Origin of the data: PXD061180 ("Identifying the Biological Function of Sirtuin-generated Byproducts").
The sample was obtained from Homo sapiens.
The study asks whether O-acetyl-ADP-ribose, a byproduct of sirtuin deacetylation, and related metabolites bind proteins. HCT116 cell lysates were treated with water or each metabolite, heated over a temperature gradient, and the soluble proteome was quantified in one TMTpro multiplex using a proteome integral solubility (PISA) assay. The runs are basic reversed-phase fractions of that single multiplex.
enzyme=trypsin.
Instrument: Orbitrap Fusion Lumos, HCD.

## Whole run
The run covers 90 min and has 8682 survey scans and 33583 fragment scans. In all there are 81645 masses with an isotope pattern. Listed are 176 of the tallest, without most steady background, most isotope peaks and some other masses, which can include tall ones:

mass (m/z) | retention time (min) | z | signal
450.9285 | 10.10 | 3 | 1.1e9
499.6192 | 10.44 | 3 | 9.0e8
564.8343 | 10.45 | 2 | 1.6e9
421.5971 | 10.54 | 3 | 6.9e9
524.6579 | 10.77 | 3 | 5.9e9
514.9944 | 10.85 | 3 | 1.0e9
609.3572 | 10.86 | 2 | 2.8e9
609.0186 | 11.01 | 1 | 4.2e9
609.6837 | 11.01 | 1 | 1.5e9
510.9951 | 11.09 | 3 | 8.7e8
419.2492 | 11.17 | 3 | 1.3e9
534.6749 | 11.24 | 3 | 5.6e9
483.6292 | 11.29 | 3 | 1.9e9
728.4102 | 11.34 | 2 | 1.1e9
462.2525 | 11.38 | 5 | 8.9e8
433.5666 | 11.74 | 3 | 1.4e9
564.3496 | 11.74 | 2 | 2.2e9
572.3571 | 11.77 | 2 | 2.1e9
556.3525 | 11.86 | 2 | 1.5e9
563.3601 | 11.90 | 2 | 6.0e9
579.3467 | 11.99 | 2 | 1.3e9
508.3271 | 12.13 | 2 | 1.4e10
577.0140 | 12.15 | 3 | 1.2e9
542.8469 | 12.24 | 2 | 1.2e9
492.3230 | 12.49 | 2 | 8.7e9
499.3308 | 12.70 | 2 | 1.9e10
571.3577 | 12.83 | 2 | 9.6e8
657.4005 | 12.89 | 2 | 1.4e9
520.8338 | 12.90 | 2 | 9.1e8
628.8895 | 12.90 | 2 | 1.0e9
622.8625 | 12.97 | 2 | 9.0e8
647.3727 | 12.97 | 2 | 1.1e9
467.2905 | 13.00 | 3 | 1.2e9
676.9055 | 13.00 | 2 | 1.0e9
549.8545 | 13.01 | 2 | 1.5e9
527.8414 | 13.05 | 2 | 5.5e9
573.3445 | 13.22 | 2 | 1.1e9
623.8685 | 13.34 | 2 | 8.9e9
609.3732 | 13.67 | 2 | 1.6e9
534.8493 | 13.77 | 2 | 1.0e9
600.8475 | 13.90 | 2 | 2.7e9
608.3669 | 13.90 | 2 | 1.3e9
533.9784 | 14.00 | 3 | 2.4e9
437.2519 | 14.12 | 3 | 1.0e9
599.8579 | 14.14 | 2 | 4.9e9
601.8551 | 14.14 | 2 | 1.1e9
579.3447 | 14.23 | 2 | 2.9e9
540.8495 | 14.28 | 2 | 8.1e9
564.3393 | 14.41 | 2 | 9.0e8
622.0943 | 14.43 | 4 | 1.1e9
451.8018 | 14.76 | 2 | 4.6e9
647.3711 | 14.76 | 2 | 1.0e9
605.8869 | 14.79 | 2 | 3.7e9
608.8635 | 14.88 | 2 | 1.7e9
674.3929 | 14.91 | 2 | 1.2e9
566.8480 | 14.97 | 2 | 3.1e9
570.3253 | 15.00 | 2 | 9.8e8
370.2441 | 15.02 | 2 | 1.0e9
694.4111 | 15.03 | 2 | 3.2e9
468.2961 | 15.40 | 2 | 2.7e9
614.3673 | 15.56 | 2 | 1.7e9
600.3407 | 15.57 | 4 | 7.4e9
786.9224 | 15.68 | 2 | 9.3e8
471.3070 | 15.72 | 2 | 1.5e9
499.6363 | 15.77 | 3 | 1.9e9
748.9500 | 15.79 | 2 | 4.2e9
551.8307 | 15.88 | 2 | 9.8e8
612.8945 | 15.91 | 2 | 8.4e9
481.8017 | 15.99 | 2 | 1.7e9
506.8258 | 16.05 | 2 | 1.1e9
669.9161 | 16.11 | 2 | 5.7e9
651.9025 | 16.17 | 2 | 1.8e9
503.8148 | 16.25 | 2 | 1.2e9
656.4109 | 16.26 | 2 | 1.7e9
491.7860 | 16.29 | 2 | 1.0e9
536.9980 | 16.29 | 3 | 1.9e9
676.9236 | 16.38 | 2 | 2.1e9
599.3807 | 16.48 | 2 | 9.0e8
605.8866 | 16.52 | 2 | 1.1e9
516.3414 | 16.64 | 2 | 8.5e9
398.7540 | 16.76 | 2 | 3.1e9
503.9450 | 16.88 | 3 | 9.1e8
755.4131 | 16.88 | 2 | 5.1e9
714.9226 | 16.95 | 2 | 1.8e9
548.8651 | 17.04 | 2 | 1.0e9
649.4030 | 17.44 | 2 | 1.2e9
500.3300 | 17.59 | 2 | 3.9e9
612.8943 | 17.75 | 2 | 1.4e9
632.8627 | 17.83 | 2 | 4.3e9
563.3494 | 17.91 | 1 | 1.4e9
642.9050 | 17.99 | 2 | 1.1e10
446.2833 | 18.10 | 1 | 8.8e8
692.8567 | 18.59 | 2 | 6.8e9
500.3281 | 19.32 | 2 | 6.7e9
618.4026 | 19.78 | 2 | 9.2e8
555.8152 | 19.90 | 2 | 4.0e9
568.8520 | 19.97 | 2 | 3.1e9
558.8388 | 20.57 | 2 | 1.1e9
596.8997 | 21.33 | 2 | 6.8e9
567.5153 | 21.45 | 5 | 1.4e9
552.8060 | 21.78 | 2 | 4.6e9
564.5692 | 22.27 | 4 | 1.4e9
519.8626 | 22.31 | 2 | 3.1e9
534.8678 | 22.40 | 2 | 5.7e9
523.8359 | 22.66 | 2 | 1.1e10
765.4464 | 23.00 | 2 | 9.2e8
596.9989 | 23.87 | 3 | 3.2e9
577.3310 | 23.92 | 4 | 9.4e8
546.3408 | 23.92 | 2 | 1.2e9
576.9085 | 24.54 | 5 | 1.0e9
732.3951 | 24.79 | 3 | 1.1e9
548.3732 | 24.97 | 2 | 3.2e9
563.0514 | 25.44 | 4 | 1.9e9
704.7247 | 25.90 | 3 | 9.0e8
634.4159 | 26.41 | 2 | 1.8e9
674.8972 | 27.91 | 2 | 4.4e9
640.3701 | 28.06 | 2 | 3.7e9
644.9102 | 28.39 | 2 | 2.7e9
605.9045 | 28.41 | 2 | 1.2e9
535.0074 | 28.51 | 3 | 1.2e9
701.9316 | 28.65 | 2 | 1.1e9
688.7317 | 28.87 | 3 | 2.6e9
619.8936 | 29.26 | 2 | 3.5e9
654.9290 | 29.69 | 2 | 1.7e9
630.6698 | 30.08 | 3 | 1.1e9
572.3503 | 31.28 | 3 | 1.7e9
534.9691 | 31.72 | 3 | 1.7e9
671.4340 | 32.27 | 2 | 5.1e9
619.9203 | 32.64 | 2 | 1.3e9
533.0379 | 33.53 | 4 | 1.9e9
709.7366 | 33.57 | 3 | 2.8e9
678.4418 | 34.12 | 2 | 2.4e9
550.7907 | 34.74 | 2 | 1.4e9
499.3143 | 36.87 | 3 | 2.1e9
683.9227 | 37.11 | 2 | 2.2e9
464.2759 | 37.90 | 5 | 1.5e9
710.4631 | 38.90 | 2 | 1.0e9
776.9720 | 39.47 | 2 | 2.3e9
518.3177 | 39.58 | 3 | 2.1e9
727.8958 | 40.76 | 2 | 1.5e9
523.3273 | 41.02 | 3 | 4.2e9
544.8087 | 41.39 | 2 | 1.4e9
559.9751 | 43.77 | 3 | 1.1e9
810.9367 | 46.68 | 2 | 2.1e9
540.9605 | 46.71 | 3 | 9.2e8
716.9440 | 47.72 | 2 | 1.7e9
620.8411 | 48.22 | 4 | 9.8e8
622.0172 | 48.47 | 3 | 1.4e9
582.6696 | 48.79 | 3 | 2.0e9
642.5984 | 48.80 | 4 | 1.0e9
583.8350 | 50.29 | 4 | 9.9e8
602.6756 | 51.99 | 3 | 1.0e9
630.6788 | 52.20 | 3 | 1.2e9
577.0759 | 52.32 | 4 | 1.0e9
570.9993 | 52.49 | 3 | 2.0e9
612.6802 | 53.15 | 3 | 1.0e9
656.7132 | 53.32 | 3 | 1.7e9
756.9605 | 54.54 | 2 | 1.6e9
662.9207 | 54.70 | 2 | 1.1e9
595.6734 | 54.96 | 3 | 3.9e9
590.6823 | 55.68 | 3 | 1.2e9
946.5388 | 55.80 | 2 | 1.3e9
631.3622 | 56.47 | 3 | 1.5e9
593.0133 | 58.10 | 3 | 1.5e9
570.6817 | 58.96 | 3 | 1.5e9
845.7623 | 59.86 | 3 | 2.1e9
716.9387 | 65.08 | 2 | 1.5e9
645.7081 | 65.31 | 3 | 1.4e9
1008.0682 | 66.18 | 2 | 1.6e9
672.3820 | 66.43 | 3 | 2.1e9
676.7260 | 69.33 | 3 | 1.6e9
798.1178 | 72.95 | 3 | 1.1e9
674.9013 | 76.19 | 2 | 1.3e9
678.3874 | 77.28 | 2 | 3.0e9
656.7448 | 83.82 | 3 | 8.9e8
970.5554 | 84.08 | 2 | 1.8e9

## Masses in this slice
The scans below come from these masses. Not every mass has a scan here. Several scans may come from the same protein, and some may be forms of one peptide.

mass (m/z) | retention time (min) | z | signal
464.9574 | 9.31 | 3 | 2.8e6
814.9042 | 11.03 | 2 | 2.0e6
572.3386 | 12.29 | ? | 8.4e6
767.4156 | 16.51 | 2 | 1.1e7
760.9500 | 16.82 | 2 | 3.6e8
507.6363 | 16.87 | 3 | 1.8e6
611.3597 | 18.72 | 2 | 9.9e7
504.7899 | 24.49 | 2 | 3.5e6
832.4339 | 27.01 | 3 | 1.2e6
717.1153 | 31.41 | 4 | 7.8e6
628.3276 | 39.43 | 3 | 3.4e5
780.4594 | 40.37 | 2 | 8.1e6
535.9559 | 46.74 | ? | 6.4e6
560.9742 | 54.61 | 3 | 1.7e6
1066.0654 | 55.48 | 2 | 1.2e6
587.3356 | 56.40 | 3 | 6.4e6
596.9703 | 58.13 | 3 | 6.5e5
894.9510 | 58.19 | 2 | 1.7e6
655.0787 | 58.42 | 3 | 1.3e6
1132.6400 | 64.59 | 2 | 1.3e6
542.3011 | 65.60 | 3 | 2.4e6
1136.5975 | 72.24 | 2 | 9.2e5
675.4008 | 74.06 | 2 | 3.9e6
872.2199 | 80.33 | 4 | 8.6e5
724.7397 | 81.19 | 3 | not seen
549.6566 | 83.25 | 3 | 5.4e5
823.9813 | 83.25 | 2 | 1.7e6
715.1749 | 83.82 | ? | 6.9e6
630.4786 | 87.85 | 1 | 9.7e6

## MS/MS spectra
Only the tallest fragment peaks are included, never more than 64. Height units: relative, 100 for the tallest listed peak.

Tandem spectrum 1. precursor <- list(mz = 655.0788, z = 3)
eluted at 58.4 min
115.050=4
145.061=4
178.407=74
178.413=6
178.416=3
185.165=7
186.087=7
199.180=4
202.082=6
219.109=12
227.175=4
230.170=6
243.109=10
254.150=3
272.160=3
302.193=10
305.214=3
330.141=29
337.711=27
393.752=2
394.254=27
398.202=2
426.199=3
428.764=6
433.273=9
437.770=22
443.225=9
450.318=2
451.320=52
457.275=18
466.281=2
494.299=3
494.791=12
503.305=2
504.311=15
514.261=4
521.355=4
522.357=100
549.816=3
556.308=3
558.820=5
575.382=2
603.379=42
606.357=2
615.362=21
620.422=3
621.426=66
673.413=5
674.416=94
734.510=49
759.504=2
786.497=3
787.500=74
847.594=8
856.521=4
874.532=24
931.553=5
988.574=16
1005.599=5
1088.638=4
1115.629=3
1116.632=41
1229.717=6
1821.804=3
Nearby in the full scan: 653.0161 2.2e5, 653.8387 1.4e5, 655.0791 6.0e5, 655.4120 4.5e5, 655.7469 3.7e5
Marked peaks: y1 451.320, y2 522.357, y3 621.426, y4 734.510, y5 847.594, b1 433.273, b2 504.311, b3 603.379, b4 674.416, b5 787.500, b6 874.532, b7 931.553, b8 988.574, b9 1116.632, b10 1229.717, b6-H2O 856.521, a3 575.382, a5 759.504, a9 1088.638, int GG 115.050, int SG 145.061, int GQ 186.087, int IL-CO 199.180, int SGG 202.082, int IL 227.175, int GGQ 243.109, int AIS-H2O 254.150, int AIS 272.160, int SGGQ 330.141, whole tag 305.214
Peptide: [TMTpro]-QAVAISGGQILVAK[TMTpro] - 99%

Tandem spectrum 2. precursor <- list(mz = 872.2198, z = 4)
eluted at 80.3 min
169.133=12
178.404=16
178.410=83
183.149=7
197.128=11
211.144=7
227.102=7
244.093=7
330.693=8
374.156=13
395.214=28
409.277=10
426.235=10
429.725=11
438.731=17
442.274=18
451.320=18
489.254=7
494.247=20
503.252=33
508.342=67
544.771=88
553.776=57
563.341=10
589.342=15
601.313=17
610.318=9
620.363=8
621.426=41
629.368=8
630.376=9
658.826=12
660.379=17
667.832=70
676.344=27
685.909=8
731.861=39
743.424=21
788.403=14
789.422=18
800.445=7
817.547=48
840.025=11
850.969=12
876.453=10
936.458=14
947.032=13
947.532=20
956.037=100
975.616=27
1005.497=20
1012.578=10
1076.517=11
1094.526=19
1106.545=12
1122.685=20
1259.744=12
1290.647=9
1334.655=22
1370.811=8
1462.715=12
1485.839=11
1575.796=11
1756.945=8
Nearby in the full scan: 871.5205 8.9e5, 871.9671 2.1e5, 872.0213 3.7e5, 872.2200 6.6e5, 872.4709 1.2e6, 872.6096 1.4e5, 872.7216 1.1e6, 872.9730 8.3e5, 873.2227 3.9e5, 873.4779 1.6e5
Marked peaks: y1 451.320, y2 508.342, y3 621.426, y5 817.547, y5 2+ 409.277, y7 975.616, y8 1122.685, y9 1259.744, y9 2+ 630.376, y11 1485.839, y11 2+ 743.424, y12 2+ 800.445, y13 2+ 850.969, y15 2+ 956.037, y16 2+ 1012.578, b1 442.274, b2 589.342, b3 660.379, b3 2+ 330.693, b4 789.422, b4 2+ 395.214, b5 876.453, b5 2+ 438.731, b6 1005.497, b6 2+ 503.252, b7 1106.545, b7 2+ 553.776, b8 2+ 610.318, b9 1334.655, b9 2+ 667.832, b10 1462.715, b10 2+ 731.861, b11 1575.796, b11 2+ 788.403, y15-H2O 2+ 947.032, y15-NH3 2+ 947.532, b5-H2O 2+ 429.725, b6-H2O 2+ 494.247, b7-H2O 2+ 544.771, b8-H2O 2+ 601.313, b9-H2O 2+ 658.826, int PV-CO 169.133, int LP-CO 183.149, int PV 197.128, int LP 211.144, int PE 227.102, int DQ 244.093, int PLTN 426.235
Peptide: [TMTpro]-HFAESETLDQLPLTNPEHFGTPVIGK[TMTpro] - 99%

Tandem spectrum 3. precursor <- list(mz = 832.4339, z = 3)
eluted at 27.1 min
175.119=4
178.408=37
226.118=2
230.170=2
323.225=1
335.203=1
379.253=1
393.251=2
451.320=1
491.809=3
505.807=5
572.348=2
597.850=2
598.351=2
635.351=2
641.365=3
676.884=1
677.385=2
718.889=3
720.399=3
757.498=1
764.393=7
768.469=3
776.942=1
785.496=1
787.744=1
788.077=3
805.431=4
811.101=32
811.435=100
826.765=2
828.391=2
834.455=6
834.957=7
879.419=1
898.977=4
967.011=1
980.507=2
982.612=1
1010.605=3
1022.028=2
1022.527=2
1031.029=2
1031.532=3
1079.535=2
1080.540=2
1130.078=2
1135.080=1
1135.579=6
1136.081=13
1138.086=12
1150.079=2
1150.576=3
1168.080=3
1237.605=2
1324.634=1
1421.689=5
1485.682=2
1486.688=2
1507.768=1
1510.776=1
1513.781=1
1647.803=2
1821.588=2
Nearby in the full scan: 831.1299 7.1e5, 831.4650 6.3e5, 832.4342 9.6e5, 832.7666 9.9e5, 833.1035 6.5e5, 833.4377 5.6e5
Marked peaks: y1 175.119, y6 828.391, y13 1485.682, b4 785.496, b4 2+ 393.251, b6 1010.605, b6 2+ 505.807, b8 2+ 597.850, b9 2+ 641.365, b10 2+ 676.884, b11 2+ 720.399, b12 2+ 776.942, b13 2+ 834.455, b14 2+ 898.977, b15 2+ 980.507, b16 2+ 1031.029, y5-CH4SO 635.351, y6-CH4SO 764.393, y7-CH4SO 879.419, y9-CH4SO 1079.535, y10-CH4SO 1150.576, y11-CH4SO 1237.605, y12-CH4SO 1324.634, y13-CH4SO 1421.689, b2-NH3 572.348, b3-NH3 2+ 335.203, b4-NH3 768.469, b16-H2O 2+ 1022.028, b16-NH3 2+ 1022.527, a4 757.498, a6 982.612, prec-CH4SO 3+ 811.101, prec-NH3 3+ 826.765, b8 2+ 13C 598.351, b13 2+ 13C 834.957, b16 2+ 13C 1031.532, y9-CH4SO 13C 1080.540, y13 13C 1486.688
Peptide: [TMTpro]-QRPVPQPSSASLDEYTLM[Oxidation]R - 99%

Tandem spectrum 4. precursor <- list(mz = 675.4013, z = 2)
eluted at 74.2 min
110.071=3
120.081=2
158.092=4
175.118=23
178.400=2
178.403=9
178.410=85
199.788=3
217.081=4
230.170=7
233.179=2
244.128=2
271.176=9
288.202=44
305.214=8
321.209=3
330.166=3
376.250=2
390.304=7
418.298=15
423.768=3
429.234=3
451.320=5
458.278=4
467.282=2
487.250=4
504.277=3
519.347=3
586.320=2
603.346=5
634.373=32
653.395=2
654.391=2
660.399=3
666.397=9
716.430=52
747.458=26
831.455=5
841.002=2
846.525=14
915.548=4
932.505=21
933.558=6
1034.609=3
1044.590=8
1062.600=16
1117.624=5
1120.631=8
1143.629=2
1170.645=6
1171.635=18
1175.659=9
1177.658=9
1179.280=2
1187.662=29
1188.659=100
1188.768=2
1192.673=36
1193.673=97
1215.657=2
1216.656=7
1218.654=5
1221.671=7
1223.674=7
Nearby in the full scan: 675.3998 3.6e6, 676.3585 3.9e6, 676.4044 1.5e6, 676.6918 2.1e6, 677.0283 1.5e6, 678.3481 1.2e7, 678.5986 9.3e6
Marked peaks: y1 175.118, y2 288.202, y4 504.277, y5 603.346, y6 716.430, y7 831.455, y8 932.505, b1 418.298, b2 519.347, b3 634.373, b4 747.458, b5 846.525, b6 933.558, b7 1062.600, y1-NH3 158.092, y2-NH3 271.176, y4-NH3 487.250, y4-NH3 2+ 244.128, y5-NH3 586.320, b6-H2O 915.548, b7-H2O 1044.590, a1 390.304, a7 1034.609, prec-H2O 2+ 666.397, int TDI 330.166, int TDIV 429.234, whole tag 305.214
Peptide: [TMTpro]-LTDIVSELR - 99%

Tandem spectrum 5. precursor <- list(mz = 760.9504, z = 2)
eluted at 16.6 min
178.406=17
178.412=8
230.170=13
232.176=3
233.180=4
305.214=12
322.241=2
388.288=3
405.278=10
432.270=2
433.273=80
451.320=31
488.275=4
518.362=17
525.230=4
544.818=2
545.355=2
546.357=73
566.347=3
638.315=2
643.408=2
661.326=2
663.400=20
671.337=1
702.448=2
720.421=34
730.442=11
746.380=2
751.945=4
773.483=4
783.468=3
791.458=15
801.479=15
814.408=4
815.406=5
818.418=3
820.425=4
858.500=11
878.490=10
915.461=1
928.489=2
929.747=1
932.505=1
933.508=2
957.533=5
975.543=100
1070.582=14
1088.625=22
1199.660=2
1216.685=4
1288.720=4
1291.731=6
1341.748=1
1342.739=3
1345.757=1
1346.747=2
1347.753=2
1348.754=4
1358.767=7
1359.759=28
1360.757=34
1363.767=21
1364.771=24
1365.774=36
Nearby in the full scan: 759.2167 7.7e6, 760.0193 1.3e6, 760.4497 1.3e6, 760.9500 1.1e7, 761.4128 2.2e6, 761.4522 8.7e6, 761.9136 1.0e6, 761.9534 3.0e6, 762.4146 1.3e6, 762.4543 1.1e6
Marked peaks: y1 451.320, y2 566.347, y3 663.400, y4 720.421, y5 791.458, y6 878.490, y7 975.543, y7 2+ 488.275, y8 1088.625, y8 2+ 544.818, b1 433.273, b2 546.357, b3 643.408, b4 730.442, b5 801.479, b6 858.500, b8 1070.582, y7-H2O 957.533, b5-H2O 783.468, a1 405.278, a2 518.362, a4 702.448, a5 773.483, prec-H2O 2+ 751.945, int PSAGPD 525.230, whole tag 305.214
Peptide: [TMTpro]-QLPSAGPDK[TMTpro] - 99%

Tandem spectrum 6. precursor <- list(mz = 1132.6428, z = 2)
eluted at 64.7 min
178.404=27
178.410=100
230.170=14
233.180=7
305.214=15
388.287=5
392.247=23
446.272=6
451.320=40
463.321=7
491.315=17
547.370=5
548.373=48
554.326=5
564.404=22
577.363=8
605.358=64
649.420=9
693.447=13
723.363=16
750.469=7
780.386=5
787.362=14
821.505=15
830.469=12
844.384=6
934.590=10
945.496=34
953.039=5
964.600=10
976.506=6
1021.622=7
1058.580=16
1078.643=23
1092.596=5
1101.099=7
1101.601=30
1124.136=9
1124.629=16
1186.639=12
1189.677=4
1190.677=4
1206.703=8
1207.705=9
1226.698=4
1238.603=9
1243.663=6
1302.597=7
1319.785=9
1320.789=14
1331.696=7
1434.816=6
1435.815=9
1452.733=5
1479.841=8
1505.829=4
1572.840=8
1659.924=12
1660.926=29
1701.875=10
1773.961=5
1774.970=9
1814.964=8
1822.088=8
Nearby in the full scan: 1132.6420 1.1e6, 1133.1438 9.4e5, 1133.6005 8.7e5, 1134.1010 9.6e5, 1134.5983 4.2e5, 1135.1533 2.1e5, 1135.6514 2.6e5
Marked peaks: y1 451.320, y2 564.404, y3 693.447, y4 821.505, y5 934.590, y6 1021.622, y7 1078.643, y8 1206.703, y9 1319.785, y10 1434.816, y12 1659.924, y13 1773.961, b1 392.247, b2 491.315, b3 605.358, b5 830.469, b6 945.496, b7 1058.580, b8 1186.639, b9 1243.663, y8-NH3 1189.677, a2 463.321, a3 577.363, prec-NH3 2+ 1124.136, whole tag 305.214, prec-NH3 2+ 13C 1124.629, y8-NH3 13C 1190.677, y8 13C 1207.705, y9 13C 1320.789, y10 13C 1435.815, y13 13C 1774.970
Peptide: [TMTpro]-SVNPQDLQGSLQELK[TMTpro] - 99%

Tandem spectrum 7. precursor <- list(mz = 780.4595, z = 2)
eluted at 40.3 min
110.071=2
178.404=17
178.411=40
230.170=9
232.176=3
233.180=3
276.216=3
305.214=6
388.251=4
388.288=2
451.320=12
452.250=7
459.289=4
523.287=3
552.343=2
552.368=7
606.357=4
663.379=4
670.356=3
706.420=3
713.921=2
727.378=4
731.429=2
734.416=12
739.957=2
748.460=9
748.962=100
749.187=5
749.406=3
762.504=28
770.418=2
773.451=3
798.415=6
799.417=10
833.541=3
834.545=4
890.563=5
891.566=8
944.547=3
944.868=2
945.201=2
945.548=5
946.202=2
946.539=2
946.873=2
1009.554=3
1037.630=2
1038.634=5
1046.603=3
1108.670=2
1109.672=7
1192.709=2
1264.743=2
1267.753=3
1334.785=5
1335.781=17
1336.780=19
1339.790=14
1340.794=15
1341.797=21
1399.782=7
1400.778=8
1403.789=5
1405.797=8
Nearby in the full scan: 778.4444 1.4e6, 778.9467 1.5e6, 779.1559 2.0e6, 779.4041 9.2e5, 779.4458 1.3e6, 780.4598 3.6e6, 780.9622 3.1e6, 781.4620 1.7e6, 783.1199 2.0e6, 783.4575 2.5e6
Marked peaks: y1 451.320, y2 552.368, y4 762.504, y5 833.541, y6 890.563, y7 1037.630, y8 1108.670, b1 452.250, b2 523.287, b3 670.356, b4 727.378, b5 798.415, b2-CH4SO 459.289, b3-CH4SO 606.357, b4-CH4SO 663.379, b5-CH4SO 734.416, b7-CH4SO 944.547, a5 770.418, prec-CH4SO 2+ 748.460, whole tag 305.214
Peptide: [TMTpro]-M[Oxidation]AFGAPLTK[TMTpro] - 99%

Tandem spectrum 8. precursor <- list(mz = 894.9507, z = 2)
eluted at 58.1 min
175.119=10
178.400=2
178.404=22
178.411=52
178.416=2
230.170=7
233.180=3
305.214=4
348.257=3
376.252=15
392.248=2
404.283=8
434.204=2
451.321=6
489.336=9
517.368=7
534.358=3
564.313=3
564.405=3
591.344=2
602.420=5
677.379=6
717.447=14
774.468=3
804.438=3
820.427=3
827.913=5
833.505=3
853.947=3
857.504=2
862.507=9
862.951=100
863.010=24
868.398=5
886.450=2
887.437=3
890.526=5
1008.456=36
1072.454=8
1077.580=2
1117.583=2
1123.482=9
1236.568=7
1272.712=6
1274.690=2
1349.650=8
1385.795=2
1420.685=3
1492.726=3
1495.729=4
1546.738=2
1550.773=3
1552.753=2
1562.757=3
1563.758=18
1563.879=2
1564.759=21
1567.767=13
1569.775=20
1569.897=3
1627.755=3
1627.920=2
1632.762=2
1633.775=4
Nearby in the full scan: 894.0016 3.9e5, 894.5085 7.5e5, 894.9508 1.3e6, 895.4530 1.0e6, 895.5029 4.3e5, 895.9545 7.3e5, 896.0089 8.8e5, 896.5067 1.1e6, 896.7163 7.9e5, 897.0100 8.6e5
Marked peaks: y1 175.119, y4 564.313, y7 868.398, y9 1072.454, b1 376.252, b2 489.336, b3 602.420, b4 717.447, b5 774.468, y3-NH3 434.204, y9-CH4SO 1008.456, y10-CH4SO 1123.482, y11-CH4SO 1236.568, y12-CH4SO 1349.650, b6-CH4SO 857.504, a1 348.257, prec-CH4SO 2+ 862.951, whole tag 305.214
Peptide: [TMTpro]-ALLDGM[Oxidation]GSC[Carbamidomethyl]LFER - 90%

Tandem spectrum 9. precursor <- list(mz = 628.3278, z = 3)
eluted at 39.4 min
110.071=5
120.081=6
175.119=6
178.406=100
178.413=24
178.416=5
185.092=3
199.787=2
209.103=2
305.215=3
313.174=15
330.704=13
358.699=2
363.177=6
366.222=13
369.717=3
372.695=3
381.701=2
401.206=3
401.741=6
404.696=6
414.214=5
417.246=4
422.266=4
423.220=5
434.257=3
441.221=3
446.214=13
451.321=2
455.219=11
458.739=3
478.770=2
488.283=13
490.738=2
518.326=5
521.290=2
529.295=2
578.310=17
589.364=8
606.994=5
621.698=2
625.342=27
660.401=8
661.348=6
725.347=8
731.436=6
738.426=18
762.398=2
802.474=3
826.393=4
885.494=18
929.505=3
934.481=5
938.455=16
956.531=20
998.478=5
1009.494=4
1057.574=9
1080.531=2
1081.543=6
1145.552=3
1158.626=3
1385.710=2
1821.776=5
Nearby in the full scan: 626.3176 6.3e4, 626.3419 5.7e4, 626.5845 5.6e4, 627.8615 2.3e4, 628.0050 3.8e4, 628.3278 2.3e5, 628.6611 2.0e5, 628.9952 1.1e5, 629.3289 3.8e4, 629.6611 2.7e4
Marked peaks: y1 175.119, y3 417.246, y4 488.283, y5 625.342, y5 2+ 313.174, y6 738.426, y6 2+ 369.717, y7 885.494, y8 956.531, y8 2+ 478.770, y9 1057.574, y9 2+ 529.295, y10 1158.626, b1 434.257, b2 521.290, b3 578.310, b4 725.347, b5 826.393, b7 998.478, b8 1145.552, y13-CH4SO 1385.710, b4-CH4SO 661.348, b5-CH4SO 762.398, b7-CH4SO 934.481, b8-CH4SO 1081.543, prec-CH4SO 3+ 606.994, immonium H 110.071, immonium F 120.081, whole tag 305.215
Peptide: [TMTpro]-ESGM[Oxidation]TTAFIHALER - 99%

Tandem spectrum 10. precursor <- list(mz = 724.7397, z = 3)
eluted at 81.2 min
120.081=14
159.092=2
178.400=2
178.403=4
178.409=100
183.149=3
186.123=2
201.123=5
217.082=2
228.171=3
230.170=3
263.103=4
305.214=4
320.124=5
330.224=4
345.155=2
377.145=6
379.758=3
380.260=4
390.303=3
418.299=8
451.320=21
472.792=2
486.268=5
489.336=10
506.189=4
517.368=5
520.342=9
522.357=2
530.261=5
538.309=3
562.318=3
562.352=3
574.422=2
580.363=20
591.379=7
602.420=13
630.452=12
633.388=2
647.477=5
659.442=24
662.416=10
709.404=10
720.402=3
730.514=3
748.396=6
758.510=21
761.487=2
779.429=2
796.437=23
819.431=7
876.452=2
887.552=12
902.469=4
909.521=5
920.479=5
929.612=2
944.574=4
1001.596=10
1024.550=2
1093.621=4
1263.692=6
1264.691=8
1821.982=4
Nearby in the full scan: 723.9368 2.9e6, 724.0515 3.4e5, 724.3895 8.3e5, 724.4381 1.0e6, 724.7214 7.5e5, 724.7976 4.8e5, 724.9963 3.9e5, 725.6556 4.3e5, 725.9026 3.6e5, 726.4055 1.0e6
Marked peaks: y1 451.320, y2 580.363, y3 709.404, y4 796.437, y5 909.521, y6 1024.550, b1 418.299, b2 489.336, b3 602.420, b4 659.442, b5 758.510, b6 887.552, b7 944.574, b8 1001.596, b10 1263.692, y2-H2O 562.352, a1 390.303, a3 574.422, a5 730.514, int LS 201.123, int SE 217.082, int FD 263.103, int GFD 320.124, int GGFD 377.145, immonium F 120.081, whole tag 305.214, b10 13C 1264.691
Peptide: [TMTpro]-LAIGVEGGFDLSEEK[TMTpro] - 99%

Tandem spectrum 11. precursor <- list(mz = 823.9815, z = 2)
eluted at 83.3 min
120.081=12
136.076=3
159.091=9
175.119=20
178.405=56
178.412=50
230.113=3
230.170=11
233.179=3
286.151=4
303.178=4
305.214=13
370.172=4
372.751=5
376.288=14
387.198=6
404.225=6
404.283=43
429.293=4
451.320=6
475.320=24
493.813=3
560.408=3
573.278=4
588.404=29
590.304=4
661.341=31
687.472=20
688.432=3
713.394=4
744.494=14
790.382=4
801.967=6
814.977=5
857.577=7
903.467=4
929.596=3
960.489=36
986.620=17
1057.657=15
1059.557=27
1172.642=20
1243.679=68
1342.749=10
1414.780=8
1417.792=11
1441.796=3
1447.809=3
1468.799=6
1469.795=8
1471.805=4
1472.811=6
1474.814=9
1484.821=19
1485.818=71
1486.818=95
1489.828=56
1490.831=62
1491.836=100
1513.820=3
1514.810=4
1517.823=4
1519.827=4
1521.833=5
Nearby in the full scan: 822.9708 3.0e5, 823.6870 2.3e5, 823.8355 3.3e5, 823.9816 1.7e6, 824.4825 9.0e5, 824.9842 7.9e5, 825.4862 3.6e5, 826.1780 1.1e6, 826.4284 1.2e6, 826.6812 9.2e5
Marked peaks: y1 175.119, y2 303.178, y3 404.225, y4 590.304, y5 661.341, y6 790.382, y7 903.467, y8 960.489, y9 1059.557, y10 1172.642, y11 1243.679, b1 404.283, b2 475.320, b3 588.404, b4 687.472, b5 744.494, b6 857.577, b7 986.620, b8 1057.657, y2-NH3 286.151, y3-NH3 387.198, y4-NH3 573.278, a1 376.288, a3 560.408, prec-H2O 2+ 814.977, immonium W 159.091, whole tag 305.214
Peptide: [TMTpro]-VALVGLEAWTQR - 99%

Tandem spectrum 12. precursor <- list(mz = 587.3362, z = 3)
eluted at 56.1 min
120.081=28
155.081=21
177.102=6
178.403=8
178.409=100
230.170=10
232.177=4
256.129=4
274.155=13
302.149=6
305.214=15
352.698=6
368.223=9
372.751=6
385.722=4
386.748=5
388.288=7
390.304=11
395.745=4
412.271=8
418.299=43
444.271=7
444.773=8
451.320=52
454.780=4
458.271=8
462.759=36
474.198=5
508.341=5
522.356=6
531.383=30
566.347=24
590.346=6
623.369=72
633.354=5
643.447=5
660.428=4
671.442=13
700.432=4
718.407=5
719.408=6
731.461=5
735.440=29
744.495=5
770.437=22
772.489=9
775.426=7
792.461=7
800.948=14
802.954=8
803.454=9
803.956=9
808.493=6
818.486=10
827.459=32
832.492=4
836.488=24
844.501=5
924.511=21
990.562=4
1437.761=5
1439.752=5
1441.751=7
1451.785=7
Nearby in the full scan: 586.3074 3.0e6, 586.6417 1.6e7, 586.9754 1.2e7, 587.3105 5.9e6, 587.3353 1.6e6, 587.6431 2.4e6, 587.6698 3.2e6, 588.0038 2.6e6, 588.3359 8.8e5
Marked peaks: y1 451.320, y2 566.347, y3 623.369, y4 770.437, y4 2+ 385.722, y5 827.459, y6 924.511, y6 2+ 462.759, b1 418.299, b2 531.383, b4 735.440, b5 836.488, b7 990.562, b4-CH4SO 671.442, b5-CH4SO 772.489, a1 390.304, a5 808.493, int PG 155.081, int TPG 256.129, int PGF 302.149, int PGFGD 474.198, immonium F 120.081, whole tag 305.214
Peptide: [TMTpro]-ILGM[Oxidation]TPGFGDK[TMTpro] - 99%

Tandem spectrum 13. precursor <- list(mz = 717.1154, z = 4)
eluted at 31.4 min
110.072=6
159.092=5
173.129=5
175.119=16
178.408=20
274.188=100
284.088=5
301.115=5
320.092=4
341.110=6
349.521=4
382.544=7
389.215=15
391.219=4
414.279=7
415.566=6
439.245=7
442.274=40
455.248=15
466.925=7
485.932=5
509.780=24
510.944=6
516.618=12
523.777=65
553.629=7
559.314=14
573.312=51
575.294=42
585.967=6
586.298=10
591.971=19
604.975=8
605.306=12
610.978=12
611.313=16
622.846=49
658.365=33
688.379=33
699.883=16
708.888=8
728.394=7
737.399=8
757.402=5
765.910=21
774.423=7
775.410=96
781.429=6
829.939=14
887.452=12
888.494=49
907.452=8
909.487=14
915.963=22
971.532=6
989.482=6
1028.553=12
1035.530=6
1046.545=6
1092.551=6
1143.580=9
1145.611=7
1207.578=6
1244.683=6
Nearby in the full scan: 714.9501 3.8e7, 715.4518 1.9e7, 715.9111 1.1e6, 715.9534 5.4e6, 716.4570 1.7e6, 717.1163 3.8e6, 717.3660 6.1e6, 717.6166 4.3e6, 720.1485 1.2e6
Marked peaks: y1 175.119, y2 274.188, y3 389.215, y4 575.294, y5 688.379, y6 775.410, y7 888.494, y8 1035.530, y9 1092.551, y10 1207.578, b1 442.274, b4 781.429, b4 2+ 391.219, b5 909.487, b5 2+ 455.248, b6 1046.545, b6 2+ 523.777, b6 3+ 349.521, b7 1145.611, b7 2+ 573.312, b7 3+ 382.544, b8 1244.683, b8 2+ 622.846, b8 3+ 415.566, b9 2+ 658.365, b9 3+ 439.245, b10 2+ 708.888, b11 2+ 737.399, b12 2+ 765.910, b12 3+ 510.944, b13 2+ 829.939, b13 3+ 553.629, b14 2+ 887.452, b14 3+ 591.971, b15 2+ 915.963, b15 3+ 610.978, b16 2+ 989.482, y6-H2O 757.402, y8-CH4SO 971.532, y9-CH4SO 1028.553, y10-CH4SO 1143.580, b10-H2O 2+ 699.883, b11-H2O 2+ 728.394, b15-NH3 2+ 907.452, a1 414.279, int GQD 301.115, int DGM[Oxidation] 320.092, immonium H 110.072, immonium W 159.092, b15 3+ 13C 611.313
Peptide: [TMTpro]-HPNQQHVVATGGQDGM[Oxidation]LSIWDVR - 99%

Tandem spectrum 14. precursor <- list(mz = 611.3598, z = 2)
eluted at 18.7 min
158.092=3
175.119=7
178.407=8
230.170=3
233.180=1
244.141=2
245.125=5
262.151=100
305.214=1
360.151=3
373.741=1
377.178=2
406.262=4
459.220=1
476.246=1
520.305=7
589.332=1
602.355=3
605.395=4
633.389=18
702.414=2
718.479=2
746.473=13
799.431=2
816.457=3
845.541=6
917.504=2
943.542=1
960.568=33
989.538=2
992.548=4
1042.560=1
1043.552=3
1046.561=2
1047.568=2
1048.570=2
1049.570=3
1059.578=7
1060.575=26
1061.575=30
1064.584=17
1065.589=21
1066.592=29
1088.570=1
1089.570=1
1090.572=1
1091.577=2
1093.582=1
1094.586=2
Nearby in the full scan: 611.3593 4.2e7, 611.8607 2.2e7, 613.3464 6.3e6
Marked peaks: y1 175.119, y2 262.151, y3 377.178, y4 476.246, y5 589.332, y6 702.414, y7 816.457, b1 406.262, b2 520.305, b3 633.389, b4 746.473, b5 845.541, b6 960.568, y1-NH3 158.092, y2-H2O 244.141, y2-NH3 245.125, y3-NH3 360.151, y4-NH3 459.220, y7-NH3 799.431, b6-NH3 943.542, a3 605.395, a4 718.479, prec-H2O 2+ 602.355, whole tag 305.214
Peptide: [TMTpro]-TNLIVDSR - 99%

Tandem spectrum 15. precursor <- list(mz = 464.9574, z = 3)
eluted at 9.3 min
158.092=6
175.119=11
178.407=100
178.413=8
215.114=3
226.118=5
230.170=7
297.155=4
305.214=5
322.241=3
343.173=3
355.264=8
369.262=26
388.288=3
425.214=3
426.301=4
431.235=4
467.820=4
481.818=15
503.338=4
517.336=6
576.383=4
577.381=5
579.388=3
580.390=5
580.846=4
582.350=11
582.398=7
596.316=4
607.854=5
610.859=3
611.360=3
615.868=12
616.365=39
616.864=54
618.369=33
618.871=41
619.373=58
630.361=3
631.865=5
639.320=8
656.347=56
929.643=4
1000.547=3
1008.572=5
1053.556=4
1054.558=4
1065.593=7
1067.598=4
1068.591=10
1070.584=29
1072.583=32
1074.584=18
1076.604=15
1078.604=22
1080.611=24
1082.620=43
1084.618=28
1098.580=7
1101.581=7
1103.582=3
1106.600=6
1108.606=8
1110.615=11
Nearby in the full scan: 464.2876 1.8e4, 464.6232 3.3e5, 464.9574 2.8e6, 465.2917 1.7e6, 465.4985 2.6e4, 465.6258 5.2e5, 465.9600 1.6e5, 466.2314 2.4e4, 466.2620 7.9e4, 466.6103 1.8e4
Marked peaks: y1 175.119, y4 431.235, y6 656.347, b1 2+ 369.262, b3 2+ 481.818, b4 2+ 517.336, y1-NH3 158.092, y2-NH3 215.114, y3-NH3 343.173, y6-NH3 639.320, whole tag 305.214
Peptide: [TMTpro]-K[TMTpro]PQAQGR - 85%

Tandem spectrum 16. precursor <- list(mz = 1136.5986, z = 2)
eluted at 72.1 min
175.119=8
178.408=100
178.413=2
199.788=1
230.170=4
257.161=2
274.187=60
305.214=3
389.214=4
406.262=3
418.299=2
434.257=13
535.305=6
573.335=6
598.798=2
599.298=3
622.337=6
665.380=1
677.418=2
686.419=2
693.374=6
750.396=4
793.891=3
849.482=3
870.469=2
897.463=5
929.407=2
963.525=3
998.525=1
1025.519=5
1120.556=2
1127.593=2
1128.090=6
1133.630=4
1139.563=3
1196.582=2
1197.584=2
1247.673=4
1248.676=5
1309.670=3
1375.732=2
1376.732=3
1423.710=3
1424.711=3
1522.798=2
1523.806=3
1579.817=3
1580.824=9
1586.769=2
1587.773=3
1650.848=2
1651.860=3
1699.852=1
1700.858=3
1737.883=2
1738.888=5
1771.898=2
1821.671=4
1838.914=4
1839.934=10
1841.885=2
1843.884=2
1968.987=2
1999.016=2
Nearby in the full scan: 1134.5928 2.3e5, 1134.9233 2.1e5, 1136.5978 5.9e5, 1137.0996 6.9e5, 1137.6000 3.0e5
Marked peaks: y1 175.119, y2 274.187, y3 389.214, y5 573.335, y6 686.419, y7 849.482, y8 963.525, y10 1133.630, y11 1247.673, y12 1375.732, y13 1522.798, y14 1579.817, y15 1650.848, y16 1737.883, b1 434.257, b2 535.305, b3 622.337, b4 693.374, b5 750.396, b6 897.463, b7 1025.519, b8 1139.563, b9 1196.582, b10 1309.670, b11 1423.710, b12 1586.769, b13 1699.852, b16 1999.016, y2-NH3 257.161, a1 406.262, a4 665.380, prec-H2O 2+ 1127.593, prec-NH3 2+ 1128.090, whole tag 305.214, b9 13C 1197.584, y11 13C 1248.676, y12 13C 1376.732, b11 13C 1424.711, y13 13C 1523.806, b12 13C 1587.773, y15 13C 1651.860, b13 13C 1700.858
Peptide: [TMTpro]-ETSAGFQNGLNYIAIDVR - 99%

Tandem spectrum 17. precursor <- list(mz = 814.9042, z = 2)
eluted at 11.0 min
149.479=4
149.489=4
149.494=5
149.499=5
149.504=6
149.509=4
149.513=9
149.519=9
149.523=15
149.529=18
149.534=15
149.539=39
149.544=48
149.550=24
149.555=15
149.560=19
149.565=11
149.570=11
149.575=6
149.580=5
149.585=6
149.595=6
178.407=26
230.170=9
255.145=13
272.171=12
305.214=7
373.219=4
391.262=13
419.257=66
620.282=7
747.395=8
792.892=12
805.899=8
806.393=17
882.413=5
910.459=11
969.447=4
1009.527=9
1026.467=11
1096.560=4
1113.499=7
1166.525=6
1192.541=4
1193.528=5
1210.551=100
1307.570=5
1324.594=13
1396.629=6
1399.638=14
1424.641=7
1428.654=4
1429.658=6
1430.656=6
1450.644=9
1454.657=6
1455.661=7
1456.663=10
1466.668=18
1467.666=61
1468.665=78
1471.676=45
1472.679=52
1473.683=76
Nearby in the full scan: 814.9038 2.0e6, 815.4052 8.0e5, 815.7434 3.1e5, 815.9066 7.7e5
Marked peaks: y2 272.171, y3 373.219, y5 620.282, y7 882.413, y8 969.447, y9 1026.467, y10 1113.499, y11 1210.551, b1 419.257, b5 747.395, b6 910.459, b7 1009.527, b8 1096.560, y2-NH3 255.145, y11-H2O 1192.541, y11-NH3 1193.528, a1 391.262, prec-H2O 2+ 805.899, prec-NH3 2+ 806.393, whole tag 305.214
Peptide: [TMTpro]-NPSGSYVSC[Carbamidomethyl]TPR - 99%

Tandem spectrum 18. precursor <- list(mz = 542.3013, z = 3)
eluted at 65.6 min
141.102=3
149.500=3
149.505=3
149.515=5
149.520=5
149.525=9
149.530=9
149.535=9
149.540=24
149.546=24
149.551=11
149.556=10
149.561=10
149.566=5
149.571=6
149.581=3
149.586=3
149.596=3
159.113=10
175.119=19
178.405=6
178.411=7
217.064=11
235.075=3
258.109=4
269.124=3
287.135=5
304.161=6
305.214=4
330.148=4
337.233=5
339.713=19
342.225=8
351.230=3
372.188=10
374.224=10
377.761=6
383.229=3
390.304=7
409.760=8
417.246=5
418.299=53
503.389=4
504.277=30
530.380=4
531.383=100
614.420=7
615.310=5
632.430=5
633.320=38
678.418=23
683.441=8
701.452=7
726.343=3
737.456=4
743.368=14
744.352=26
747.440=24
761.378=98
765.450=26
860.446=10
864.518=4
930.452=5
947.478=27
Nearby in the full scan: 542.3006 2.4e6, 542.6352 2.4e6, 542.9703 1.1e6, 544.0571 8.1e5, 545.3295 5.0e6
Marked peaks: y1 175.119, y2 304.161, y3 417.246, y4 504.277, y5 633.320, y6 761.378, y7 860.446, y8 947.478, b1 418.299, b2 531.383, b3 678.418, b4 765.450, b5 864.518, y2-NH3 287.135, y5-H2O 615.310, y6-H2O 743.368, y6-NH3 744.352, y6-H2O 2+ 372.188, y8-NH3 930.452, b3-CH4SO 614.420, b4-CH4SO 701.452, b4-H2O 747.440, a1 390.304, a2 503.389, a4 737.456, int M[Oxidation]S-H2O 217.064, int M[Oxidation]S 235.075, int QE 258.109, whole tag 305.214
Peptide: [TMTpro]-LLM[Oxidation]SVQESLER - 99%

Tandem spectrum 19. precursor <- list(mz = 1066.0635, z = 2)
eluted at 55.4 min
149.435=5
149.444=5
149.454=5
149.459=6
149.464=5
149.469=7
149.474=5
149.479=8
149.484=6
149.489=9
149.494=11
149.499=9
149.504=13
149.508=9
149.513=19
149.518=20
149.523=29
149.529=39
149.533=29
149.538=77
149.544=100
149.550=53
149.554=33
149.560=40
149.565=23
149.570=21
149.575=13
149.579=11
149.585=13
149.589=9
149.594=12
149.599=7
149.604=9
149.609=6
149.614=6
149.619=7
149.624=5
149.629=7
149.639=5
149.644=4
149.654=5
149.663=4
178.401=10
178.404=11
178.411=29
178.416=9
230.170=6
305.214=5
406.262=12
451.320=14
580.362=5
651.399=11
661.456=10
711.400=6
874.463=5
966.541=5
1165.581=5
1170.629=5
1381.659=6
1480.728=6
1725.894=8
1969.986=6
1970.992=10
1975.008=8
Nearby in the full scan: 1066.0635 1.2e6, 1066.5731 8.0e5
Marked peaks: y1 451.320, y2 580.362, y3 651.399, y6 966.541, y8 1170.629, b1 406.262, b4 711.400, b5 874.463, b8 1165.581, b10 1381.659, b11 1480.728, whole tag 305.214
Peptide: [TMTpro]-TTGFYSGFSEVAEK[TMTpro] - 90%

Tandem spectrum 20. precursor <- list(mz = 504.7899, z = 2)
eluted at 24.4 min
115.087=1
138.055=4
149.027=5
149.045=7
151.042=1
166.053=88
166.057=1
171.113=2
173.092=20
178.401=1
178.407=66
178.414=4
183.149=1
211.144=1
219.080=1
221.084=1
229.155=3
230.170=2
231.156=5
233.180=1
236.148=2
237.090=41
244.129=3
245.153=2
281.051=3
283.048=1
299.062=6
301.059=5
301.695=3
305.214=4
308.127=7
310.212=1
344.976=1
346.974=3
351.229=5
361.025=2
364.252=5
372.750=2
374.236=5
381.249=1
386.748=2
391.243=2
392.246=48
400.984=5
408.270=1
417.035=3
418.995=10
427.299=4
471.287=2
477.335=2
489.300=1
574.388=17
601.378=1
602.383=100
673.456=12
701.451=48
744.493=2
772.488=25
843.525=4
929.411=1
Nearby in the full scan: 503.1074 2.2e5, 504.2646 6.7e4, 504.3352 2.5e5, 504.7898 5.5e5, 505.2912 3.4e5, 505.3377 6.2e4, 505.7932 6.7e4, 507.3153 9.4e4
Marked peaks: y1 166.053, y2 237.090, y3 308.127, b1 392.246, b2 489.300, b3 602.383, b4 701.451, b5 772.488, b6 843.525, y2-CH4SO 173.092, y2-H2O 219.080, y3-CH4SO 244.129, b2-H2O 471.287, a1 364.252, a3 574.388, a4 673.456, a5 744.493, int VA 171.113, int PL-CO 183.149, int PL 211.144, int PLV 310.212, int PLVA 381.249, whole tag 305.214
Peptide: [TMTpro]-SPLVAAM[Oxidation] - 99%

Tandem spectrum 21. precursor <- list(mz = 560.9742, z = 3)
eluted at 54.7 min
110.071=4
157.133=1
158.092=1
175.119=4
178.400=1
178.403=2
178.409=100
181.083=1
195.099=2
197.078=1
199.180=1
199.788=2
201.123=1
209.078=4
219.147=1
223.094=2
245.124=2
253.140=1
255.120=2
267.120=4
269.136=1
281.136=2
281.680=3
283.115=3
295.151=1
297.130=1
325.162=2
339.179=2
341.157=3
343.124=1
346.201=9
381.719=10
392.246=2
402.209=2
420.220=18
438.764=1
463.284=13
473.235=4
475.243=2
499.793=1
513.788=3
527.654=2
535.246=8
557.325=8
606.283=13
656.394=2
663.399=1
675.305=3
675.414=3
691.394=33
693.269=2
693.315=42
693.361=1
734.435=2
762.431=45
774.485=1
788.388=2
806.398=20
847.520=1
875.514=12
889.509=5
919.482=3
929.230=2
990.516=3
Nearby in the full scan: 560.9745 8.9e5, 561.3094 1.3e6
Marked peaks: y1 175.119, y4 420.220, y5 535.246, y6 606.283, y7 693.315, y8 806.398, y9 919.482, y10 990.516, b1 392.246, b2 463.284, b4 691.394, b5 762.431, b6 875.514, y1-NH3 158.092, y2-NH3 245.124, y4-H2O 402.209, y7-H2O 675.305, y8-H2O 788.388, a4 663.399, a5 734.435, a6 847.520, int LS 201.123
Peptide: [TMTpro]-SAVEALLSADSASR - 99%

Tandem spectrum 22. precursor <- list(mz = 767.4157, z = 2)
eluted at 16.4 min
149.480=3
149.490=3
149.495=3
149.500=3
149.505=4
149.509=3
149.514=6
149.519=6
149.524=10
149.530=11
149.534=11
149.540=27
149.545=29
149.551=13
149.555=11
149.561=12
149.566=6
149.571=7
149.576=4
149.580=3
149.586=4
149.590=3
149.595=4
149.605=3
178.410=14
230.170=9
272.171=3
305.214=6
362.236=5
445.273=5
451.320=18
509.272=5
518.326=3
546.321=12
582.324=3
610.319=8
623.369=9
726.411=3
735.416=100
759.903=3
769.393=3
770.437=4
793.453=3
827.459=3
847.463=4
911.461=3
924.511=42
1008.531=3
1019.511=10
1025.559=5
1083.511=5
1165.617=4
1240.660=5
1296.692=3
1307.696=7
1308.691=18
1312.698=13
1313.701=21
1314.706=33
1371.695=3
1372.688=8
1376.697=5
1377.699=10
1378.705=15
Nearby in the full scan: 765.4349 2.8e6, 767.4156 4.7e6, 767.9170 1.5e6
Against scan 12, this peptide measures about 226.17 Da lighter. Shared peaks include scan 12's y1, y3, y4, y5 and y6. Moved by the same mass: that scan's b4 to 509.272 (b2 here), b5 to 610.319 (b3 here).
Marked peaks: y1 451.320, y3 623.369, y4 770.437, y5 827.459, y6 924.511, y7 1025.559, b1 362.236, b2 509.272, b3 610.319, b6 911.461, b8 1083.511, y7-NH3 1008.531, b2-CH4SO 445.273, b3-CH4SO 546.321, b6-CH4SO 847.463, b8-CH4SO 1019.511, a3 582.324, prec-CH4SO 2+ 735.416, whole tag 305.214
Peptide: [TMTpro]-GM[Oxidation]TPGFGDK[TMTpro] - 99%

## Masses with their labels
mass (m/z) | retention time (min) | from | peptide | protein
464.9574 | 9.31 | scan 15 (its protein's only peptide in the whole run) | [TMTpro]-K[TMTpro]PQAQGR | NF2 (or a close relative) (rests on one peptide)
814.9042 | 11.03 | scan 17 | [TMTpro]-NPSGSYVSC[Carbamidomethyl]TPR | ADAM15
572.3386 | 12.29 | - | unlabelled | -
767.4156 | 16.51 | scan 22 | [TMTpro]-GM[Oxidation]TPGFGDK[TMTpro] | GLUD1
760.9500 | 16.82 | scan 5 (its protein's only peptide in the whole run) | [TMTpro]-QLPSAGPDK[TMTpro] | ENSA (rests on one peptide)
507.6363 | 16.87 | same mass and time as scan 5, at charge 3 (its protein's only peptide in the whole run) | [TMTpro]-QLPSAGPDK[TMTpro] | ENSA (rests on one peptide)
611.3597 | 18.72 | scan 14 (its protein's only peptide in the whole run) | [TMTpro]-TNLIVDSR | TIFA (rests on one peptide)
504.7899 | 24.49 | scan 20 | [TMTpro]-SPLVAAM[Oxidation] | IPO7
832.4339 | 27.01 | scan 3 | [TMTpro]-QRPVPQPSSASLDEYTLM[Oxidation]R | IRS2
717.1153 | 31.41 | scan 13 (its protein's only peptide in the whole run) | [TMTpro]-HPNQQHVVATGGQDGM[Oxidation]LSIWDVR | NUP43 (rests on one peptide)
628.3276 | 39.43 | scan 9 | [TMTpro]-ESGM[Oxidation]TTAFIHALER | DENND4C
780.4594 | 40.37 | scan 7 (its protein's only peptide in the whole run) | [TMTpro]-M[Oxidation]AFGAPLTK[TMTpro] | ACADS (rests on one peptide)
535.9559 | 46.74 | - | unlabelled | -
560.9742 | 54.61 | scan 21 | [TMTpro]-SAVEALLSADSASR | USP5
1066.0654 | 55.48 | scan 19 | [TMTpro]-TTGFYSGFSEVAEK[TMTpro] | ARID4B
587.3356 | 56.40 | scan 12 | [TMTpro]-ILGM[Oxidation]TPGFGDK[TMTpro] | GLUD1
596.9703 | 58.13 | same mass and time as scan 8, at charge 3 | [TMTpro]-ALLDGM[Oxidation]GSC[Carbamidomethyl]LFER | ADAM15
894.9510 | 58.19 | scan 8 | [TMTpro]-ALLDGM[Oxidation]GSC[Carbamidomethyl]LFER | ADAM15
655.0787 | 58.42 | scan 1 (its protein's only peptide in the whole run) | [TMTpro]-QAVAISGGQILVAK[TMTpro] | YEATS2 (rests on one peptide)
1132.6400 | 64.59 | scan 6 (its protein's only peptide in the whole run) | [TMTpro]-SVNPQDLQGSLQELK[TMTpro] | NLE1 (rests on one peptide)
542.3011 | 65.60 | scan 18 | [TMTpro]-LLM[Oxidation]SVQESLER | GLUD1
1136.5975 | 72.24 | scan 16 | [TMTpro]-ETSAGFQNGLNYIAIDVR | IRS2
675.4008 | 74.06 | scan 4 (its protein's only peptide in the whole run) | [TMTpro]-LTDIVSELR | FTO (rests on one peptide)
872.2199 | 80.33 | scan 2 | [TMTpro]-HFAESETLDQLPLTNPEHFGTPVIGK[TMTpro] | ARID4B
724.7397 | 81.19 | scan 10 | [TMTpro]-LAIGVEGGFDLSEEK[TMTpro] | USP5
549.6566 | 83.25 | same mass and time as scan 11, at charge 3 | [TMTpro]-VALVGLEAWTQR | ADAM15
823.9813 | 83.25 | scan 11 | [TMTpro]-VALVGLEAWTQR | ADAM15
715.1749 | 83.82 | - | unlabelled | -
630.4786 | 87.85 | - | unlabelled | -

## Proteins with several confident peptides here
- Scans 2 and 19: 2 peptides of AT-rich interactive domain-containing protein 4B (ARID4B, Q4LE39). These scans cover residues 113-138 and 891-904 of its 1312 residues.
- Scans 3 and 16: 2 peptides of Insulin receptor substrate 2 (IRS2, Q9Y4H2). These scans cover residues 584-602 and 1242-1259 of its 1338 residues.
- Scans 8, 11 and 17: 3 peptides of Disintegrin and metalloproteinase domain-containing protein 15 (ADAM15, Q13444). These scans cover residues 257-268, 401-413 and 563-574 of its 863 residues.
- Scans 10 and 21: 2 peptides of Ubiquitin carboxyl-terminal hydrolase 5 (USP5, P45974). These scans cover residues 99-113 and 149-162 of its 858 residues.
- Scans 12, 18 and 22: 3 peptides of Glutamate dehydrogenase 1, mitochondrial (GLUD1, P00367). These scans cover residues 292-302 and 466-476 of its 558 residues.